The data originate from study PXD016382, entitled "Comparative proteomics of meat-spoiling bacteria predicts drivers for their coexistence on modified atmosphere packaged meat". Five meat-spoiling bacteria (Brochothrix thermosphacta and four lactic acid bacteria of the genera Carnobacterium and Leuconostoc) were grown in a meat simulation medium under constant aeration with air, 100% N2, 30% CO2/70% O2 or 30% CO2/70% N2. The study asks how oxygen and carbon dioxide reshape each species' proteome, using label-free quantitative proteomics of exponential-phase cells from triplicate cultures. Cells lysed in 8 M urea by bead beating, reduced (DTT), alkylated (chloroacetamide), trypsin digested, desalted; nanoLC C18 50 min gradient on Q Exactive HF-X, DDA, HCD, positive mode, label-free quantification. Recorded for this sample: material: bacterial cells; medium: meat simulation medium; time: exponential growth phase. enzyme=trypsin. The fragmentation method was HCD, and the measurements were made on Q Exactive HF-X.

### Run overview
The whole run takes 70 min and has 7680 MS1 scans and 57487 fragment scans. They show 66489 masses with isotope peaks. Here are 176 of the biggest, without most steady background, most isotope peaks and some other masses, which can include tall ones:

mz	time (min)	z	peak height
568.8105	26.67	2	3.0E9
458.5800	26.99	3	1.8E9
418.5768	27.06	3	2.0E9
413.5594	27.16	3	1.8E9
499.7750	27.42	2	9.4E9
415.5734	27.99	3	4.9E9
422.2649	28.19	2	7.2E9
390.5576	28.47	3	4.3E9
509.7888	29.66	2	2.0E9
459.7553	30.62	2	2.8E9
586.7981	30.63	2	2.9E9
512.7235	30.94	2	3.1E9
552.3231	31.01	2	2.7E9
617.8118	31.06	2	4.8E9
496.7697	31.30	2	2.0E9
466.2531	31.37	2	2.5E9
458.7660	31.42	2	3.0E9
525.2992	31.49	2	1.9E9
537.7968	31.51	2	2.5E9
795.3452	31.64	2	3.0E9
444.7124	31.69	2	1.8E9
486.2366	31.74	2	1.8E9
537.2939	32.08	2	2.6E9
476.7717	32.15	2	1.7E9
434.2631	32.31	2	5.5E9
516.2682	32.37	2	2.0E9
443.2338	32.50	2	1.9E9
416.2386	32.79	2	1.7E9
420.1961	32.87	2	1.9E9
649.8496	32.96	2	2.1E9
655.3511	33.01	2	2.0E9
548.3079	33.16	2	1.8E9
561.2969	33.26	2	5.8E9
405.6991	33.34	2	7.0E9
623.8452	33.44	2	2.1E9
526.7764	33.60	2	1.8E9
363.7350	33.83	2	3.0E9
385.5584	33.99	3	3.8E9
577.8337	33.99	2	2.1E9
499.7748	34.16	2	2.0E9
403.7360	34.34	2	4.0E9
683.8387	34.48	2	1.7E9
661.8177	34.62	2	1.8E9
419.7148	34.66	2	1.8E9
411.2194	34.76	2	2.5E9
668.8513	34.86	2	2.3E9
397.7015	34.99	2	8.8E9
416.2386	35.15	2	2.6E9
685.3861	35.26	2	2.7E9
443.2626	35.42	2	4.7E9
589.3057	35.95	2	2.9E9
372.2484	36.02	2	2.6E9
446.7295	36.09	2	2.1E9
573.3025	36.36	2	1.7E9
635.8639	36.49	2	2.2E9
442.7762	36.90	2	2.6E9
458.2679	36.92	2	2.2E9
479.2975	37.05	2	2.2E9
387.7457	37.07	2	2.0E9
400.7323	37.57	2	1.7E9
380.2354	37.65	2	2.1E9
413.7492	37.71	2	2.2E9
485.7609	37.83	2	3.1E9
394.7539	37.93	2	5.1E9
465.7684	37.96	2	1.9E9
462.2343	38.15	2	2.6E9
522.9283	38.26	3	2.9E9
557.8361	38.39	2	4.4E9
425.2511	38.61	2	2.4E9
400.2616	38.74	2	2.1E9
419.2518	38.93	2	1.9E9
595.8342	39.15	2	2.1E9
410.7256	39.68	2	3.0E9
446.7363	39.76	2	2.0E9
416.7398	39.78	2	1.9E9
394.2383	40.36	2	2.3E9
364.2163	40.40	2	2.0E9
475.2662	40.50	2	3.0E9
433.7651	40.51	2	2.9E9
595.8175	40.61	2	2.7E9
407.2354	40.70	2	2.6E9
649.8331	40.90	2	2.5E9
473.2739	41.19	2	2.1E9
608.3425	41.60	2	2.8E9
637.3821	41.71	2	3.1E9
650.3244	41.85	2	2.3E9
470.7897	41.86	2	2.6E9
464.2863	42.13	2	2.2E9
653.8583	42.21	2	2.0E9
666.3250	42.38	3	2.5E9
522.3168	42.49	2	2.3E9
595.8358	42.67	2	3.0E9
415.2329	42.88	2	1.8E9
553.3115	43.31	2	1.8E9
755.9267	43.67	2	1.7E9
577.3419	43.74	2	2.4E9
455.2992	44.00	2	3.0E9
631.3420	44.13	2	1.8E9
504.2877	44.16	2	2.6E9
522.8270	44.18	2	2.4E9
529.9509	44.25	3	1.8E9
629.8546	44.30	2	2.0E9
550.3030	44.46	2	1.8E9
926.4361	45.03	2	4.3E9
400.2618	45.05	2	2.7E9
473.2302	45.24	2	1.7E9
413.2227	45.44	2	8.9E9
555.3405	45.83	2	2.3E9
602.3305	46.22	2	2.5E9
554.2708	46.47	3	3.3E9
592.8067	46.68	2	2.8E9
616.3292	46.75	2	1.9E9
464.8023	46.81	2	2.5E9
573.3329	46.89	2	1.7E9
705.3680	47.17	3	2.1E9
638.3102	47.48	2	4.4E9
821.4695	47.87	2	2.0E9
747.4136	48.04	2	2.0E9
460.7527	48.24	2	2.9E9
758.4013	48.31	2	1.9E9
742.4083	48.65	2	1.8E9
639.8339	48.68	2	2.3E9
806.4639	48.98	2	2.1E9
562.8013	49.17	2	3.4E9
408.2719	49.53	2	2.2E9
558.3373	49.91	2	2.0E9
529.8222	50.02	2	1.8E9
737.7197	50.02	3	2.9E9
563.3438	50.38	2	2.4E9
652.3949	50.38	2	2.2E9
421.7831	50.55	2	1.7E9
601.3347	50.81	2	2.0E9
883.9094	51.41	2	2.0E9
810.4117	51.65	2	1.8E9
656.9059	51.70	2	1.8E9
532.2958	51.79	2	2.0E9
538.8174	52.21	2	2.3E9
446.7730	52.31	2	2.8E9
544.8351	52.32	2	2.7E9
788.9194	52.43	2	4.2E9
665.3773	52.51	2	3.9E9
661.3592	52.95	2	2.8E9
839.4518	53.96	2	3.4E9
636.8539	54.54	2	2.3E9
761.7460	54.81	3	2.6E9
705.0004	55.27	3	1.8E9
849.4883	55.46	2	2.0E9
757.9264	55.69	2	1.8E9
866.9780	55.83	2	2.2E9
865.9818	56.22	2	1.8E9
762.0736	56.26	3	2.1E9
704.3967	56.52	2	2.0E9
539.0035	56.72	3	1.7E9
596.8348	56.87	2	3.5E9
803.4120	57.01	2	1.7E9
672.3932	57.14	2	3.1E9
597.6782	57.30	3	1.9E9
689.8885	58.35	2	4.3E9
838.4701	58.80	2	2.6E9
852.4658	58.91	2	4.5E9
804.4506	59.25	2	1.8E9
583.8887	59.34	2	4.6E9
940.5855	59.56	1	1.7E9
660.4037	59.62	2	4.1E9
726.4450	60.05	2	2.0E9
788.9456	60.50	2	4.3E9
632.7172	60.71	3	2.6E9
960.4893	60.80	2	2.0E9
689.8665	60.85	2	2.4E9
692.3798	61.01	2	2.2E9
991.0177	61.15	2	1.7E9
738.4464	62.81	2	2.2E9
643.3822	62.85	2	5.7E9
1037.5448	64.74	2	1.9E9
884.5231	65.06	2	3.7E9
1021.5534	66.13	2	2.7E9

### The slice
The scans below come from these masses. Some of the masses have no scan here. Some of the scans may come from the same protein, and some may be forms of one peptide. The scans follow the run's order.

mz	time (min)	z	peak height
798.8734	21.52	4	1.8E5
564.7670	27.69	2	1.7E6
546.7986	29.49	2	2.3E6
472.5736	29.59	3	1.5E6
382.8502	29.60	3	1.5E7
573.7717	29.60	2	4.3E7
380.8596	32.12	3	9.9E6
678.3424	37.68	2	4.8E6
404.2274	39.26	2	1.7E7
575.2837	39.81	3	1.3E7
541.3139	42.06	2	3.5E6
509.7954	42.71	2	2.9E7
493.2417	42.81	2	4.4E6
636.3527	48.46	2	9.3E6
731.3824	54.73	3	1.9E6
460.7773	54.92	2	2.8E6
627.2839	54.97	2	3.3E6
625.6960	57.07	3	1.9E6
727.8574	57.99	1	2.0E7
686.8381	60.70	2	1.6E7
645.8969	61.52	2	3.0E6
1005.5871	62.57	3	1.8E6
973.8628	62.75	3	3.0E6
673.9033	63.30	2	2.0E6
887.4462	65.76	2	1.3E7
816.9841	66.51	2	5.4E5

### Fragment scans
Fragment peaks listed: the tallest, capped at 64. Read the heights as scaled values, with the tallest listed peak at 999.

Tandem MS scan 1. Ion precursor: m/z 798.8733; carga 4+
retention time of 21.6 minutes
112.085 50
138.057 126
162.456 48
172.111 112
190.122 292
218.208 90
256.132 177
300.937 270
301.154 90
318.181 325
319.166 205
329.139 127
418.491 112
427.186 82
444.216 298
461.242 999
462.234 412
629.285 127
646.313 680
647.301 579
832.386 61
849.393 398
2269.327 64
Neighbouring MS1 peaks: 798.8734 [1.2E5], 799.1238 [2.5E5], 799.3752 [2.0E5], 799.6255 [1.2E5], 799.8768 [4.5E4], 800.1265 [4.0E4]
Annotation: -
ID: not identified

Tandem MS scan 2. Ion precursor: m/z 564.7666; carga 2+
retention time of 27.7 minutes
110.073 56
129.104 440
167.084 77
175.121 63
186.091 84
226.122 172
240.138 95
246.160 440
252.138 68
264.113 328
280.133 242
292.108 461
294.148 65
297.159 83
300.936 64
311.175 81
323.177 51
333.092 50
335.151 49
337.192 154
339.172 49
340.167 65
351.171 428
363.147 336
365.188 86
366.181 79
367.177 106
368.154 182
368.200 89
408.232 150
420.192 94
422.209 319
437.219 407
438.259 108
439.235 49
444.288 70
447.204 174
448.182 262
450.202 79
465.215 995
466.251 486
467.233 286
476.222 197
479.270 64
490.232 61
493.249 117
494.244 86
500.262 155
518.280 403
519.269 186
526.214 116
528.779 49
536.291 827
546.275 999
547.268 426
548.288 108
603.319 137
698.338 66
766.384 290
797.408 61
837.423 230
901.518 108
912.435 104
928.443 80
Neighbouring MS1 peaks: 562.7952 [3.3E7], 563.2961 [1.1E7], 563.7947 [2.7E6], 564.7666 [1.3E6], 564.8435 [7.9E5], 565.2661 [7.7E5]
Annotation: 175.121 y1 +R; 246.160 y2 +A; 490.232 y4 +ED; 603.319 y5 +I; 766.384 y6 +Y; 837.423 y7 +A; 292.108 b3 +D[-18.0106]GH; 363.147 b4 +A; 526.214 b5 +Y; 264.113 a3; 335.151 a4; 110.073 immonium H
ID: D[-18.0106]GHAYIEDAR (prob. 85%)

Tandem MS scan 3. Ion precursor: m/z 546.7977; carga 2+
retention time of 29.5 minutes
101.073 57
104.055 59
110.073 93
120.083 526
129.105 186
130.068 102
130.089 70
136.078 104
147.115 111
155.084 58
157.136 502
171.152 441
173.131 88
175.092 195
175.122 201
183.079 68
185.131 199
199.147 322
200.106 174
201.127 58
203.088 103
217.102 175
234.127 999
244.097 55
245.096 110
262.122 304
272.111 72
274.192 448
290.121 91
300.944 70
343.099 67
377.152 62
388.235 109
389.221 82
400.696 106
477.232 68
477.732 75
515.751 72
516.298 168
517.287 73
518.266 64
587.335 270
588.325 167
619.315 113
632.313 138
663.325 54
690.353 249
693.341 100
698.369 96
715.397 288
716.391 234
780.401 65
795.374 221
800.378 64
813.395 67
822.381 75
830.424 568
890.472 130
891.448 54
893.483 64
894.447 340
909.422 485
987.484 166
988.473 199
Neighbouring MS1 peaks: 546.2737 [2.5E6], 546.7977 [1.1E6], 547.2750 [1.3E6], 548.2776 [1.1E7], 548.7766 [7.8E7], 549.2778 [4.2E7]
Annotation: 147.115 y1 +K; 518.266 y5; 632.313 y6 +N; 795.374 y7 +Y; 894.447 y8 +V; 199.147 b2 +VV; 129.105 y1-18; 130.089 y1-17; 201.127 y2-17; 171.152 a2; 101.073 immonium Q; 136.078 immonium Y
ID: VVVYNGQDAK (prob. 80%)

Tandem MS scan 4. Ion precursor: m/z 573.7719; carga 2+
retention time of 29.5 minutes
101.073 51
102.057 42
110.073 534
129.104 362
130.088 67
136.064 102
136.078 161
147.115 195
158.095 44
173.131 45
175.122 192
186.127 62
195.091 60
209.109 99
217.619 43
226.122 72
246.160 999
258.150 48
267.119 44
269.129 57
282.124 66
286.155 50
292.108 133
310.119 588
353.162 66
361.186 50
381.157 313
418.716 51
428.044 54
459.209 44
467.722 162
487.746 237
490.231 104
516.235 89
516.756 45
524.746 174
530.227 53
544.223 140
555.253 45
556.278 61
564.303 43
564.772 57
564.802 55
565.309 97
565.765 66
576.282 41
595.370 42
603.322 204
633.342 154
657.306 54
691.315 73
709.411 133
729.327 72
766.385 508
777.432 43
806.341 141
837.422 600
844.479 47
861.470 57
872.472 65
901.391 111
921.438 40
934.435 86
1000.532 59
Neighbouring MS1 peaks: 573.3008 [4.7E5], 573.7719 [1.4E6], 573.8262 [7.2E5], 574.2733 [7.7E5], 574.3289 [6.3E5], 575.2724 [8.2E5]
Against scan 2, this peptide measures about 18.01 Da heavier. Recurring here: scan 2's y1, y2, y4, y5, y6 and y7. Shifted by that mass: scan 2's b3 to 310.119, b4 to 381.157, b5 to 544.223.
Annotation: 175.122 y1 +R; 246.160 y2 +A; 361.186 y3 +D; 490.231 y4 +E; 603.322 y5 +I; 766.385 y6 +Y; 837.422 y7 +A; 487.746 y8^2+ +H; 310.119 b3 +DGH; 381.157 b4 +A; 544.223 b5 +Y; 657.306 b6 +I; 901.391 b8 +ED; 158.095 y1-17; 292.108 b3-18; 282.124 a3; 353.162 a4; 195.091 internal GH; 209.109 internal HA; 102.057 immonium E; 110.073 immonium H; 136.078 immonium Y
ID: DGHAYIEDAR (prob. 99%)

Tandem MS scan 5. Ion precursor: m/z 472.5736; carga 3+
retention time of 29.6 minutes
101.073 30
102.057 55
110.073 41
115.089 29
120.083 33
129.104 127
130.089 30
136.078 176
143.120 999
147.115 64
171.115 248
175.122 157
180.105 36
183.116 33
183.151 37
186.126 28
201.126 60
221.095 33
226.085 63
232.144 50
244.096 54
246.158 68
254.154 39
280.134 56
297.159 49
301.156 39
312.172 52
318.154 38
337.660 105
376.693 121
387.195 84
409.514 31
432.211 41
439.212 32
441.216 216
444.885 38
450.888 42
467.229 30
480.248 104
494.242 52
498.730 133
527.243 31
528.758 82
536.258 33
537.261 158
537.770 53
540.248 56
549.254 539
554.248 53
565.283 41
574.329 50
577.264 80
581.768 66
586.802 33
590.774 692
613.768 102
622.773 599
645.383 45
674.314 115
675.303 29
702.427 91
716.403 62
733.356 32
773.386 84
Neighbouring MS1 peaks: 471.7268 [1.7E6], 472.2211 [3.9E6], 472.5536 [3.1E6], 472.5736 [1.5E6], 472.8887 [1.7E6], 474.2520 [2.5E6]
Annotation: 175.122 y1 +R; 674.314 y5; 337.660 y5^2+; 773.386 y6 +V; 387.195 y6^2+; 480.248 y8^2+ +SV; 586.802 y10^2+ +VN; 244.096 b2 +EN; 528.758 y9-17^2+; 226.085 b2-18; 102.057 a1; 110.073 immonium H
ID: ENVNSVVHC[+57.0215]TTR (prob. 90%)

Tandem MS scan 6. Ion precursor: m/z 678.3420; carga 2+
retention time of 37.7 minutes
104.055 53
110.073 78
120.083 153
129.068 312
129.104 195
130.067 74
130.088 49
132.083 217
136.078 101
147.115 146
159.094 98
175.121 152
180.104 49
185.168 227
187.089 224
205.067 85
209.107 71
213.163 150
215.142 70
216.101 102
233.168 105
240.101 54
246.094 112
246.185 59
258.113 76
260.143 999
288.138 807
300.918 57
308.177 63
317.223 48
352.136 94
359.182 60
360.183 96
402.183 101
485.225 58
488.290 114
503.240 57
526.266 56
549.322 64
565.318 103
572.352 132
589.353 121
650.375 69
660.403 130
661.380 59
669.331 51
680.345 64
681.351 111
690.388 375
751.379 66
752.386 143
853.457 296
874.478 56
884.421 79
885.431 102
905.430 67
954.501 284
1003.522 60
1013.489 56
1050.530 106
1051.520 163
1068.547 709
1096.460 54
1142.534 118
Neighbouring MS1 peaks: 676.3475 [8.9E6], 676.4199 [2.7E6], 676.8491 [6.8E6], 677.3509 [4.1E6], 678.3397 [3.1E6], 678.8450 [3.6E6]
Annotation: 147.115 y1 +K; 246.185 y2 +V; 317.223 y3 +A; 488.290 y5 +GN; 690.388 y7 +TT; 853.457 y8 +Y; 954.501 y9 +T; 1068.547 y10 +N; 288.138 b2 +TW; 402.183 b3 +N; 129.104 y1-18; 130.088 y1-17; 1050.530 y10-18; 1051.520 y10-17; 526.266 y10-17^2+; 485.225 b4-18; 260.143 a2; 669.331 p-18^2+; 216.101 internal NT; 136.078 immonium Y; 159.094 immonium W
ID: TWNTYTTGNAVK (prob. 99%)

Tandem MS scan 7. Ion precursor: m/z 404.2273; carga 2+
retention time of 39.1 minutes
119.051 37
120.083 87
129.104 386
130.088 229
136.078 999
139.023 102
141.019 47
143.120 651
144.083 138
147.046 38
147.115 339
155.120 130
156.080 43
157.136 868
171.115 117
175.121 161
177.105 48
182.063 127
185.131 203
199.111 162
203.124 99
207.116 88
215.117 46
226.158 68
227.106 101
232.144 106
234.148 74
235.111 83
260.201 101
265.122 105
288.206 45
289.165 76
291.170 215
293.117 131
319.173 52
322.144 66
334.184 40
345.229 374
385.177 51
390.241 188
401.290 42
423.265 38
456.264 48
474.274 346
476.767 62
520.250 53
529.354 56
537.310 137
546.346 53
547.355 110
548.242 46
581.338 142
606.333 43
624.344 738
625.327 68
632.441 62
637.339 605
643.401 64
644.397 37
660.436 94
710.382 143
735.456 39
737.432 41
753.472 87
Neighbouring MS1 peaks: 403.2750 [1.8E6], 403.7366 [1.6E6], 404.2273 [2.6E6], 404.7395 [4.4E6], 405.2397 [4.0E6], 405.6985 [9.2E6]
Annotation: 175.121 y1 +R; 232.144 y2 +G; 345.229 y3 +I; 474.274 y4 +E; 637.339 y5 +Y; 319.173 y5^2+; 171.115 b2 +GL; 334.184 b3 +Y; 215.117 y2-17; 456.264 y4-18; 143.120 a2; 136.078 immonium Y
ID: GLYEIGR (prob. 85%)

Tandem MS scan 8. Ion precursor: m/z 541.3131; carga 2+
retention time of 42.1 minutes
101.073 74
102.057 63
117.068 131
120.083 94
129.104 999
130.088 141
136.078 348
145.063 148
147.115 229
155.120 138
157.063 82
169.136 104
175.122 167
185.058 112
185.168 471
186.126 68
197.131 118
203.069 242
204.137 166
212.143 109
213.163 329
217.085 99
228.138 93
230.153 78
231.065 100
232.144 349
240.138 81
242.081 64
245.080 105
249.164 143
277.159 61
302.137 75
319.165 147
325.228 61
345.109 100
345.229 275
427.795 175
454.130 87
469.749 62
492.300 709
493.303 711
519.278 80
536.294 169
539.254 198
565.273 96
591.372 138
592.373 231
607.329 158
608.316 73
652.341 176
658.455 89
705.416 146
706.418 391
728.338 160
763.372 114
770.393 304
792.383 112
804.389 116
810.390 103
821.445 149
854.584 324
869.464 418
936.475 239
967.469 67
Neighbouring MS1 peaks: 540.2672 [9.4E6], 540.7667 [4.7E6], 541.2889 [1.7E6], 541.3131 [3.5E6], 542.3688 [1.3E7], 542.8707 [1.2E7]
Annotation: 175.122 y1 +R; 536.294 y4 +PTY; 607.329 y5 +A; 770.393 y6 +Y; 869.464 y7 +V; 213.163 b2 +VI; 185.168 a2; 136.078 immonium Y
ID: VIVYAPTYR (prob. 98%)

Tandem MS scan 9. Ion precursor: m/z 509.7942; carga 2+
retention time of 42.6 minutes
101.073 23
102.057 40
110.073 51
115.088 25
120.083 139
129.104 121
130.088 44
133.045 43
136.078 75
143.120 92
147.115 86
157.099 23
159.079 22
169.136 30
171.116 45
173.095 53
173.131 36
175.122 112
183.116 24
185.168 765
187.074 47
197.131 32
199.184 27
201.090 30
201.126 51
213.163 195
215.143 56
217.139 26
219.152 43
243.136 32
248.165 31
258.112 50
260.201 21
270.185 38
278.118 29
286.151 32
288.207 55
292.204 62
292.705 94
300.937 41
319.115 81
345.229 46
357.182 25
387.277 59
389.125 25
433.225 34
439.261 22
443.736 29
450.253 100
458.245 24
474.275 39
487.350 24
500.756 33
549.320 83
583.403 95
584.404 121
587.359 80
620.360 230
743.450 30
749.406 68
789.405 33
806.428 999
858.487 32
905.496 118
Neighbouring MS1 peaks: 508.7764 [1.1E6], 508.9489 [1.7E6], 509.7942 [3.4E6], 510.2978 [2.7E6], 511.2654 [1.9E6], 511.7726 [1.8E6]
Annotation: 175.122 y1 +R; 450.253 y3 +FQ; 549.320 y4 +V; 620.360 y5 +A; 749.406 y6 +E; 806.428 y7 +G; 905.496 y8 +V; 213.163 b2 +LV; 270.185 b3 +G; 433.225 y3-17; 789.405 y7-17; 185.168 a2; 129.104 internal VG-28; 143.120 internal AV-28; 157.099 internal VG; 159.079 internal GE-28; 171.116 internal AV; 173.095 internal EA-28; 187.074 internal GE; 201.090 internal EA; 258.112 internal GEA; 357.182 internal VGEA; 101.073 immonium Q; 102.057 immonium E; 120.083 immonium F
ID: LVGEAVFQR (prob. 99%)

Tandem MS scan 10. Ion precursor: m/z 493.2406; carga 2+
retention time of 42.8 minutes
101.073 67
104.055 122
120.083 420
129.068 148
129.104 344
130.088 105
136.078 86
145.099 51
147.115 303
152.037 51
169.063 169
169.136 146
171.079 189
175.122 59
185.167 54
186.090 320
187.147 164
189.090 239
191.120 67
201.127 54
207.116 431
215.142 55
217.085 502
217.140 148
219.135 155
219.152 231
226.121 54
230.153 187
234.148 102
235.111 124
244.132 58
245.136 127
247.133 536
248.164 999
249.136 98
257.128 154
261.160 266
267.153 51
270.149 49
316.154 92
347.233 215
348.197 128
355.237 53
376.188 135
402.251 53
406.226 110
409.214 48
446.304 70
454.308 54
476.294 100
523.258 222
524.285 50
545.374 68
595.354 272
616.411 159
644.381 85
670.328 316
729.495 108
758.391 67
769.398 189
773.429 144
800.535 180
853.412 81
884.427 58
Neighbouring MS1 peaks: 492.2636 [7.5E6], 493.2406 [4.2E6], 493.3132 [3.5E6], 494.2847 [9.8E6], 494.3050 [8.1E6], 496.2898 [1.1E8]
Annotation: 147.115 y1 +K; 261.160 y2 +N; 376.188 y3 +D; 523.258 y4 +F; 670.328 y5 +F; 769.398 y6 +V; 884.427 y7 +D; 217.085 b2 +TD; 316.154 b3 +V; 129.104 y1-18; 130.088 y1-17; 244.132 y2-17; 189.090 a2; 120.083 immonium F
ID: TDVFFDNK (prob. 99%)
Probably mixed in: GQALAVVISK/2 at m/z 493.31, with 186.090 b2; 234.148 y2; 257.128 b3; 347.233 y3; 446.304 y4; 545.374 y5; 616.411 y6; 729.495 y7; 800.535 y8

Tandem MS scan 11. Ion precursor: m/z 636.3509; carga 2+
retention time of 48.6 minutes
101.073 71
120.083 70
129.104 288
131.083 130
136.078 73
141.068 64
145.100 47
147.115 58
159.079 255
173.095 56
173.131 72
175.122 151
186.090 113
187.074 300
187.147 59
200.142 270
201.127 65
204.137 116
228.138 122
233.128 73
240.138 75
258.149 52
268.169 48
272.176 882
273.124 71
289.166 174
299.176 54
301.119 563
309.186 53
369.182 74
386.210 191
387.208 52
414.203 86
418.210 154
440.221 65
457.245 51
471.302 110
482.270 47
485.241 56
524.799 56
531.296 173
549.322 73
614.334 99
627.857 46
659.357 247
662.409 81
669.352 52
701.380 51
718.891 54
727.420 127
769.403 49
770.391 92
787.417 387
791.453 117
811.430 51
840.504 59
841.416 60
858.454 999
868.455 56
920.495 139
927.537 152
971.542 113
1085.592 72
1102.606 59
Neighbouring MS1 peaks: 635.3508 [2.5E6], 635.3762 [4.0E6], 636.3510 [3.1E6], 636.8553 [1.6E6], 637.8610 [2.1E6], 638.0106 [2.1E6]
Annotation: 175.122 y1 +R; 272.176 y2 +P; 387.208 y3 +D; 614.334 y5 +NL; 727.420 y6 +L; 840.504 y7 +L; 927.537 y8 +S; 159.079 b2 +SA; 141.068 b2-18; 131.083 a2; 273.124 internal GQS; 386.210 internal GQSL; 440.221 internal NLDP; 101.073 immonium Q
ID: SAGQSLLNLDPR at M+1 (prob. 99%)

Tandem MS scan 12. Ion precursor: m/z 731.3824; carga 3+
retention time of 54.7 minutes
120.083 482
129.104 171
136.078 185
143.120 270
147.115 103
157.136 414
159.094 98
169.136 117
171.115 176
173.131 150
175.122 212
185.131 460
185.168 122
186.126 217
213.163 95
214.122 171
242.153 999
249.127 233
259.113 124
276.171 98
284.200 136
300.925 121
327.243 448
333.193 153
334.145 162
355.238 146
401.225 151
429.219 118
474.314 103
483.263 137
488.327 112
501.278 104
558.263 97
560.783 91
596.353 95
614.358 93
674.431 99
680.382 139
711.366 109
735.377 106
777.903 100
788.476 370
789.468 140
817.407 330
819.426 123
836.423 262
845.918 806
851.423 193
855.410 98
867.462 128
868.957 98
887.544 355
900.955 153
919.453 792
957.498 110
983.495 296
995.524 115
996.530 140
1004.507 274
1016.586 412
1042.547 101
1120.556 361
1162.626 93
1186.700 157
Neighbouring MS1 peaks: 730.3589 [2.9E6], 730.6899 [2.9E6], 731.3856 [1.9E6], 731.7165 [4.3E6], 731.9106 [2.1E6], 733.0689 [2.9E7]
Annotation: 175.122 y1 +R; 276.171 y2 +T; 333.193 y3 +G; 735.377 y7; 836.423 y8 +T; 983.495 y9 +F; 1120.556 y10 +H; 560.783 y10^2+; 711.366 y13^2+ +STL; 817.407 y15^2+ +PD; 845.918 y16^2+ +G; 919.453 y17^2+ +F; 1004.507 y19^2+ +GL; 185.131 b2 +LA; 242.153 b3 +G; 355.238 b4 +L; 157.136 a2; 327.243 a4; 143.120 internal GL-28; 171.115 internal GL; 249.127 internal FT; 120.083 immonium F
ID: LAGLFGPDSTLHFTTTAEGTR (prob. 99%)
Probably mixed in: EFGLEVNSVVITR/2 at m/z 731.91, with 334.145 b3; 488.327 y4; 674.431 y6; 788.476 y7; 887.544 y8; 1016.586 y9; 1186.700 y11

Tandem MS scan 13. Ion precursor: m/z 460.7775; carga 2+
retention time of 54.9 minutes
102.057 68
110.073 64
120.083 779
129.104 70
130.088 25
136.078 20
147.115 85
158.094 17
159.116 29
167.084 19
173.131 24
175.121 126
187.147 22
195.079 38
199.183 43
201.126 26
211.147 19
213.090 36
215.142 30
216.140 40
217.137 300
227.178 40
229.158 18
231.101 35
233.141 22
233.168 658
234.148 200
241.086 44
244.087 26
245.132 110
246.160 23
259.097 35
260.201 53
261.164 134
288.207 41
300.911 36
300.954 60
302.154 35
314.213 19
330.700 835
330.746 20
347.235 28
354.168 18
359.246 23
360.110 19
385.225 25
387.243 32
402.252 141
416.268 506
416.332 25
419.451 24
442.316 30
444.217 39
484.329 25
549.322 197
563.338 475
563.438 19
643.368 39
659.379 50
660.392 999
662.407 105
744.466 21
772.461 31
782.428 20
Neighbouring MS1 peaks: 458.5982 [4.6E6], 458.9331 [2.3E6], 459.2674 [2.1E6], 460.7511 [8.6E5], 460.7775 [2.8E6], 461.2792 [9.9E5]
Annotation: 175.121 y1 +R; 246.160 y2 +A; 359.246 y3 +I; 416.268 y4 +G; 563.338 y5 +F; 660.392 y6 +P; 330.700 y6^2+; 387.243 y7^2+ +L; 261.164 b2 +FL; 158.094 y1-17; 643.368 y6-17; 233.168 a2; 211.147 internal LP; 217.137 internal PF-28; 245.132 internal PF; 302.154 internal PFG; 120.083 immonium F
ID: FLPFGIAR (prob. 99%)

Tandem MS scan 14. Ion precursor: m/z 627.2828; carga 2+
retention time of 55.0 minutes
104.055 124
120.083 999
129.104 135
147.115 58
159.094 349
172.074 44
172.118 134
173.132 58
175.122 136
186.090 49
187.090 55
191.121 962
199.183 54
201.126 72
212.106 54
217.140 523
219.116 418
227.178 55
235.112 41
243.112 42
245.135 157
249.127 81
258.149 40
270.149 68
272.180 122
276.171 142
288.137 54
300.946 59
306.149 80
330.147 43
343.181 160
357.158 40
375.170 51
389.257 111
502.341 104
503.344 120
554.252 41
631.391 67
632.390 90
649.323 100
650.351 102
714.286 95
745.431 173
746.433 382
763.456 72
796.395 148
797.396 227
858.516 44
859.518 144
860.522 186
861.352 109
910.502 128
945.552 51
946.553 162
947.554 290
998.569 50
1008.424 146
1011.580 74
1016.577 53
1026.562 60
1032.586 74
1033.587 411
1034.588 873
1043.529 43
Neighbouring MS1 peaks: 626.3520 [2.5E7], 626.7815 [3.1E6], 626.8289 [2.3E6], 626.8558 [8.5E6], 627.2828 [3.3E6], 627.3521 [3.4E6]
Annotation: 147.115 y1 +K; 554.252 y4 +YDE; 714.286 y5 +C[+57.0215]; 861.352 y6 +F; 1008.424 y7 +F; 245.135 b2 +ML; 129.104 y1-18; 258.149 y2-18; 217.140 a2; 104.055 immonium M; 120.083 immonium F
ID: MLFFC[+57.0215]YDEK at M+1 (prob. 85%)

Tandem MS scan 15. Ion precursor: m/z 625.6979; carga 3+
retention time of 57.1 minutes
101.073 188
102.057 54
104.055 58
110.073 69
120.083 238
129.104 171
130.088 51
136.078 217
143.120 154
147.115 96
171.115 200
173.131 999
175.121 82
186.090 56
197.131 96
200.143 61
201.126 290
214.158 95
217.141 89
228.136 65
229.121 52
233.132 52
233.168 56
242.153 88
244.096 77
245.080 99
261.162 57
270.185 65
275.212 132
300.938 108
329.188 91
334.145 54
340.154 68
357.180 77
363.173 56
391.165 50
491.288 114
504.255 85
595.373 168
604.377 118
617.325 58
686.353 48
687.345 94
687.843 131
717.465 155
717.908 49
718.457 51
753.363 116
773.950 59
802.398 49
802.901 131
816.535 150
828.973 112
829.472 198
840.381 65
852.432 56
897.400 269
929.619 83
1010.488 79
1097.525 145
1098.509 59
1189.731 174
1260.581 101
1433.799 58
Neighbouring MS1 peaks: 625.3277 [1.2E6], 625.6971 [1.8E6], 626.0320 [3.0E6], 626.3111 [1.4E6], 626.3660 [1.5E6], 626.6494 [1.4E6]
Annotation: 147.115 y1 +K; 275.212 y2 +K; 491.288 y4 +TD; 604.377 y5 +L; 717.465 y6 +L; 816.535 y7 +V; 929.619 y8 +L; 1189.731 y10 +PY; 595.373 y10^2+; 1433.799 y12 +DE; 773.950 y13^2+ +L; 201.126 b2 +TV; 329.188 b3 +Q; 686.353 b6 +LDE; 129.104 y1-18; 130.088 y1-17; 828.973 y14-18^2+; 829.472 y14-17^2+; 173.131 a2; 200.143 internal VQ-28; 214.158 internal QL-28; 228.136 internal VQ; 229.121 internal LD; 242.153 internal QL; 245.080 internal DE; 357.180 internal QLD; 101.073 immonium Q; 102.057 immonium E; 136.078 immonium Y
ID: TVQLDEPYLVLLTDKK (prob. 99%)

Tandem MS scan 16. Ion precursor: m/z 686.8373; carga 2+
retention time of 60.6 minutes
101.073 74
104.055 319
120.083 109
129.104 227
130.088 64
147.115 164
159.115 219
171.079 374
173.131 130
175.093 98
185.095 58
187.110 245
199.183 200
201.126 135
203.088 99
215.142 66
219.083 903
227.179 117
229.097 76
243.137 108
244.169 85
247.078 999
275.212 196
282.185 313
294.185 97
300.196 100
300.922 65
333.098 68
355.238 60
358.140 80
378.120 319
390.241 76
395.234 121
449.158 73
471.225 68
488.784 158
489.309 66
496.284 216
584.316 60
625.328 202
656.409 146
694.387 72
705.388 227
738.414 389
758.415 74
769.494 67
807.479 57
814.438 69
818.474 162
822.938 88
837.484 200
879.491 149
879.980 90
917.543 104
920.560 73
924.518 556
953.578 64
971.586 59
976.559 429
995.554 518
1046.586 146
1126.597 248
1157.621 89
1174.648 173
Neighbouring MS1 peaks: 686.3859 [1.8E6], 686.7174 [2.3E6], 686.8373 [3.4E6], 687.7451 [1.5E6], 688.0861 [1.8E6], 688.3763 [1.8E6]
Annotation: 147.115 y1 +K; 294.185 y2 +F; 395.234 y3 +T; 496.284 y4 +T; 625.328 y5 +E; 738.414 y6 +L; 837.484 y7 +V; 924.518 y8 +S; 995.554 y9 +A; 1126.597 y10 +M; 247.078 b2 +DM; 378.120 b3 +M; 449.158 b4 +A; 129.104 y1-18; 130.088 y1-17; 219.083 a2; 175.093 internal MA-28; 203.088 internal MA; 215.142 internal LE-28; 243.137 internal LE; 104.055 immonium M; 120.083 immonium F
ID: DMMASVLETTFK (prob. 99%)
Probably mixed in: VSLLENNIQEVISEVDKK/3 at m/z 686.39, with 187.110 b2; 275.212 y2; 300.196 b3; 390.241 y3; 489.309 y4; 705.388 y6; 818.474 y7; 917.543 y8; 1046.586 y9; 1174.648 y10

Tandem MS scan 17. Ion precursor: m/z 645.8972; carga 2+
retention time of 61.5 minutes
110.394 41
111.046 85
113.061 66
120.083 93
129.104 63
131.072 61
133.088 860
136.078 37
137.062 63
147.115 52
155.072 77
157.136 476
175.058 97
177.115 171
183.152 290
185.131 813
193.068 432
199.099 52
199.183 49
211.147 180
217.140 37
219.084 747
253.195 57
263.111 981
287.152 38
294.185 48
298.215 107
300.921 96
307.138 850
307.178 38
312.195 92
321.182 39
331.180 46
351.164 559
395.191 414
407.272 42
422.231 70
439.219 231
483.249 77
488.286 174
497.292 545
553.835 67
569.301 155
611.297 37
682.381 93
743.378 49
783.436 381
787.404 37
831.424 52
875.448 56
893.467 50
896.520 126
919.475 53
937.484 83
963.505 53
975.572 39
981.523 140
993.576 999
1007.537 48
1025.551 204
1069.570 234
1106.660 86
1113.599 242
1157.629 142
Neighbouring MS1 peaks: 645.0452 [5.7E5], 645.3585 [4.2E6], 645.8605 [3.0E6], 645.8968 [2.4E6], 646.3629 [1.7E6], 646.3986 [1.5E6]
Annotation: 147.115 y1 +K; 321.182 y3 +SS; 422.231 y4 +T; 569.301 y5 +F; 682.381 y6 +I; 783.436 y7 +T; 896.520 y8 +L; 993.576 y9 +P; 497.292 y9^2+; 1106.660 y10 +I; 553.835 y10^2+; 185.131 b2 +AI; 298.215 b3 +I; 129.104 y1-18; 975.572 y9-18; 488.286 y9-18^2+; 157.136 a2; 294.185 internal PLT-18; 312.195 internal PLT; 120.083 immonium F
ID: AIIPLTIFTSSK (prob. 99%)

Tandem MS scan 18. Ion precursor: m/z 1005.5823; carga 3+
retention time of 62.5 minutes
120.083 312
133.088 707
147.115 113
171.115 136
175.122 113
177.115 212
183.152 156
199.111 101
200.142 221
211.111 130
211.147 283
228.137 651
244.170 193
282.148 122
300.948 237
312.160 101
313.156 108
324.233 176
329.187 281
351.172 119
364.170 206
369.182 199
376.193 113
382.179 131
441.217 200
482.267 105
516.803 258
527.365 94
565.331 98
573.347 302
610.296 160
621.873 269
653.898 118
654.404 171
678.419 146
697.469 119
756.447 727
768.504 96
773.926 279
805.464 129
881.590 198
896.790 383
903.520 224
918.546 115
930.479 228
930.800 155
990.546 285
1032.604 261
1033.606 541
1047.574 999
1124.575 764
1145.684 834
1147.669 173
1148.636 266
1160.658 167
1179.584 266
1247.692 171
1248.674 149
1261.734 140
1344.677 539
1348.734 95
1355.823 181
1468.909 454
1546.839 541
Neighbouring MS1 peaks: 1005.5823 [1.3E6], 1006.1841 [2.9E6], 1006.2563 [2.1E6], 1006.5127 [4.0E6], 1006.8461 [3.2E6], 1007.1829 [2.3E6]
Annotation: 175.122 y1 +R; 756.447 y7; 903.520 y8 +F; 990.546 y9 +S; 1047.574 y10 +G; 1160.658 y11 +I; 1247.692 y12 +S; 1348.734 y13 +T; 1546.839 y15 +PT; 773.926 y15^2+; 805.464 b7; 918.546 b8 +L; 1032.604 b9 +N; 516.803 b9^2+; 1145.684 b10 +L; 573.347 b10^2+; 621.873 b11^2+ +P; 1355.823 b12 +L; 678.419 b12^2+; 1468.909 b13 +L; 171.115 internal IG; 183.152 internal LP-28; 199.111 internal PT; 200.142 internal LN-28; 211.147 internal LP; 228.137 internal LN; 313.156 internal PQS; 324.233 internal LPL; 120.083 immonium F
ID: ILLQHEALNLPLLPTTSIGSFPQSAVVR (prob. 90%)

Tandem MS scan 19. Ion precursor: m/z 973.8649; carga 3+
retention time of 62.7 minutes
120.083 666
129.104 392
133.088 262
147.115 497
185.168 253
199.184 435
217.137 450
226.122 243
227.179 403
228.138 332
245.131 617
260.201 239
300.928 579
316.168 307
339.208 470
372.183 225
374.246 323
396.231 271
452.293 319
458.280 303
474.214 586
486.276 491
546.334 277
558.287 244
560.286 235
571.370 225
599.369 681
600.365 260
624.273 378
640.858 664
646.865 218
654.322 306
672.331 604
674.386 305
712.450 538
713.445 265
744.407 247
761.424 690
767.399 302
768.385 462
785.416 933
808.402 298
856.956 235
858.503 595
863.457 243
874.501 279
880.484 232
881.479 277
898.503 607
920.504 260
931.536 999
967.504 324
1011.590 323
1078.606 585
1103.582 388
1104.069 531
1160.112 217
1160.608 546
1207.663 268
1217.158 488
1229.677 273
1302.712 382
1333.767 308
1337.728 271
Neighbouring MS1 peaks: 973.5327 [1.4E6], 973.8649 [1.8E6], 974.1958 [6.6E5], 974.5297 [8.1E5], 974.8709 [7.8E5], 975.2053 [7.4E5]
Annotation: -
ID: no peptide assigned
Seems to contain ions of: FPAGLLIGEIKDVENDQFGLSQTANIK/3 at m/z 973.19, with 316.168 b3; 674.386 y6; 874.501 y8; 898.503 b9; 1011.590 b10

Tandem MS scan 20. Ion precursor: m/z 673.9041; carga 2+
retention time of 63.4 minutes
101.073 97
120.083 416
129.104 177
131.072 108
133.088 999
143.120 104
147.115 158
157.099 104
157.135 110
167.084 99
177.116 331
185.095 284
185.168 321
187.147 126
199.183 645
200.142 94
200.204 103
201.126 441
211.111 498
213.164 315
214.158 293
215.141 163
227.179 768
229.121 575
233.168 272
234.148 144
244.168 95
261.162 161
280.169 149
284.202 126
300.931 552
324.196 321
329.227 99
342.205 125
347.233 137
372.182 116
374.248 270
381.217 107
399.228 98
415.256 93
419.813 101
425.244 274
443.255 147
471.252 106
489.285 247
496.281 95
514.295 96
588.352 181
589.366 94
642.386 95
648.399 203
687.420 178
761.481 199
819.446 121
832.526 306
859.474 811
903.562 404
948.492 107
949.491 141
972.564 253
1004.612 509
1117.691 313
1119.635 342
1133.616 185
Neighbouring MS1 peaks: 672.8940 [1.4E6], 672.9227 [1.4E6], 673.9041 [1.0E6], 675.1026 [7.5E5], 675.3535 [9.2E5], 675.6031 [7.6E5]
Annotation: -
ID: unassigned

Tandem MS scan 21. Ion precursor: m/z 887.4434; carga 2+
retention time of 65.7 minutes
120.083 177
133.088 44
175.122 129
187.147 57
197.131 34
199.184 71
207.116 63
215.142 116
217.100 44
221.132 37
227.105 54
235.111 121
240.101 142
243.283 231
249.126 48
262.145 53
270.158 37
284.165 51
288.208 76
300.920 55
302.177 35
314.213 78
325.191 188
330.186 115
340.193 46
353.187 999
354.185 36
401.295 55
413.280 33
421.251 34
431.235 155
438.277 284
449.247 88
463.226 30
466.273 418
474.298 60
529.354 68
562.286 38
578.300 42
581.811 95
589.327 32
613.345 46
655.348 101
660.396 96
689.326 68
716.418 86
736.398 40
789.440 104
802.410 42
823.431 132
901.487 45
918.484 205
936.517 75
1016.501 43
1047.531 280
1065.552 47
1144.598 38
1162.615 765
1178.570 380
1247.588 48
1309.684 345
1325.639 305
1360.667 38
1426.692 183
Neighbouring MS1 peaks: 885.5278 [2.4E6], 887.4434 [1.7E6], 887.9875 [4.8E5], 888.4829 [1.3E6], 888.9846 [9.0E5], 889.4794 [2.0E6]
Annotation: 175.122 y1 +R; 288.208 y2 +I; 401.295 y3 +L; 529.354 y4 +Q; 660.396 y5 +M; 789.440 y6 +E; 918.484 y7 +E; 1047.531 y8 +E; 1178.570 y9 +M; 1325.639 y10 +F; 1426.692 y11 +T; 235.111 b2 +FS; 449.247 b4 +LT; 217.100 b2-18; 330.186 b3-18; 431.235 b4-18; 578.300 b5-18; 207.116 a2; 421.251 a4; 284.165 internal SLT-18; 302.177 internal SLT; 120.083 immonium F
ID: FSLTFMEEEMQLIR (prob. 99%)

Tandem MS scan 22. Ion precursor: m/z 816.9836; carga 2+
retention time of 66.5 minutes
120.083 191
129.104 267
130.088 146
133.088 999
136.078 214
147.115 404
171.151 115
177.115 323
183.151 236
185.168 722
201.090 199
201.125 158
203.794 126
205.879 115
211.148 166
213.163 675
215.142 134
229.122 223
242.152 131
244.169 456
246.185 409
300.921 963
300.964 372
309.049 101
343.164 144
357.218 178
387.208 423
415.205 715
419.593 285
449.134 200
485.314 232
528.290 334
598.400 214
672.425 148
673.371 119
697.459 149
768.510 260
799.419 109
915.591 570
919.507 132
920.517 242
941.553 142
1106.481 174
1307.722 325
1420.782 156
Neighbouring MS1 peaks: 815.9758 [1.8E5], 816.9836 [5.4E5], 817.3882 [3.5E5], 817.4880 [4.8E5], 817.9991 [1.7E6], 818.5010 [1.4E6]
Annotation: 147.115 y1 +K; 244.169 y2 +P; 485.314 y5 +GAL; 598.400 y6 +L; 768.510 y8 +AV; 915.591 y9 +F; 1307.722 y12 +DNY; 213.163 b2 +LV; 129.104 y1-18; 130.088 y1-17; 185.168 a2; 242.152 internal LGA; 343.164 internal IDN; 120.083 immonium F; 136.078 immonium Y
ID: LVIDNYFAVLGALPK (prob. 99%)

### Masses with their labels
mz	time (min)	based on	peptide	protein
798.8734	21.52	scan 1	not assigned	-
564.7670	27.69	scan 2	D[-18.0106]GHAYIEDAR	murF
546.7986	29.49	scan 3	VVVYNGQDAK (uncertain)	mntH, if the peptide is right
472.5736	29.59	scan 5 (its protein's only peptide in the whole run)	ENVNSVVHC[+57.0215]TTR	bglP (rests on one peptide)
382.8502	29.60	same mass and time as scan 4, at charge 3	DGHAYIEDAR	murF
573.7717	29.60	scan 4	DGHAYIEDAR	murF
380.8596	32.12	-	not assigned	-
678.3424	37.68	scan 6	TWNTYTTGNAVK	CDP-glycerol--glycerophosphate glycerophosphotransferase (A0A1D2LZD3)
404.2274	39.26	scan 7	GLYEIGR	murF
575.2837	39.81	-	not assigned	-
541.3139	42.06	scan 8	VIVYAPTYR	CDP-glycerol--glycerophosphate glycerophosphotransferase (A0A1D2LZD3)
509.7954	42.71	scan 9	LVGEAVFQR	murF
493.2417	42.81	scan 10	TDVFFDNK	CDP-glycerol--glycerophosphate glycerophosphotransferase (A0A1D2LZD3)
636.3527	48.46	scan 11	SAGQSLLNLDPR at M+1	CDP-glycerol--glycerophosphate glycerophosphotransferase (A0A1D2LZD3)
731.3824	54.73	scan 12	LAGLFGPDSTLHFTTTAEGTR	lytS
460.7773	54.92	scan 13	FLPFGIAR	CDP-glycerol--glycerophosphate glycerophosphotransferase (A0A1D2LZD3)
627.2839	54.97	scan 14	MLFFC[+57.0215]YDEK at M+1	CDP-glycerol--glycerophosphate glycerophosphotransferase (A0A1D2LZD3)
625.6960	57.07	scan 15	TVQLDEPYLVLLTDKK	metE
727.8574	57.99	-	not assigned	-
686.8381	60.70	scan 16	DMMASVLETTFK	murF
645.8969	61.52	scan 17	AIIPLTIFTSSK	mntH
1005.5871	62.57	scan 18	ILLQHEALNLPLLPTTSIGSFPQSAVVR	metE
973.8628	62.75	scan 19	not assigned	-
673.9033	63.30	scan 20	not assigned	-
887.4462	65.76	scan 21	FSLTFMEEEMQLIR	Iron-sulfur cluster biosynthesis family protein (A0A1D2LKT8)
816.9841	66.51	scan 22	LVIDNYFAVLGALPK	CDP-glycerol--glycerophosphate glycerophosphotransferase (A0A1D2LZD3)

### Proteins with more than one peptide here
- Scans 2, 4, 7, 9 and 16: 4 peptides of UDP-N-acetylmuramoyl-tripeptide--D-alanyl-D-alanine ligase (murF, A0A291C1D6). These scans cover residues 48-57, 119-130, 230-238 and 306-312 of its 453 residues.
- Scans 6, 8, 10, 11, 13, 14 and 22: 7 peptides of CDP-glycerol--glycerophosphate glycerophosphotransferase (CNY62_01040, A0A1D2LZD3). These scans cover residues 59-70, 94-108, 177-192, 213-221, 305-313 and 359-370 of its 377 residues.
- Scans 15 and 18: 2 peptides of 5-methyltetrahydropteroyltriglutamate--homocysteine methyltransferase (metE, A0A1D2LUW5). These scans cover residues 201-216 and 420-447 of its 761 residues.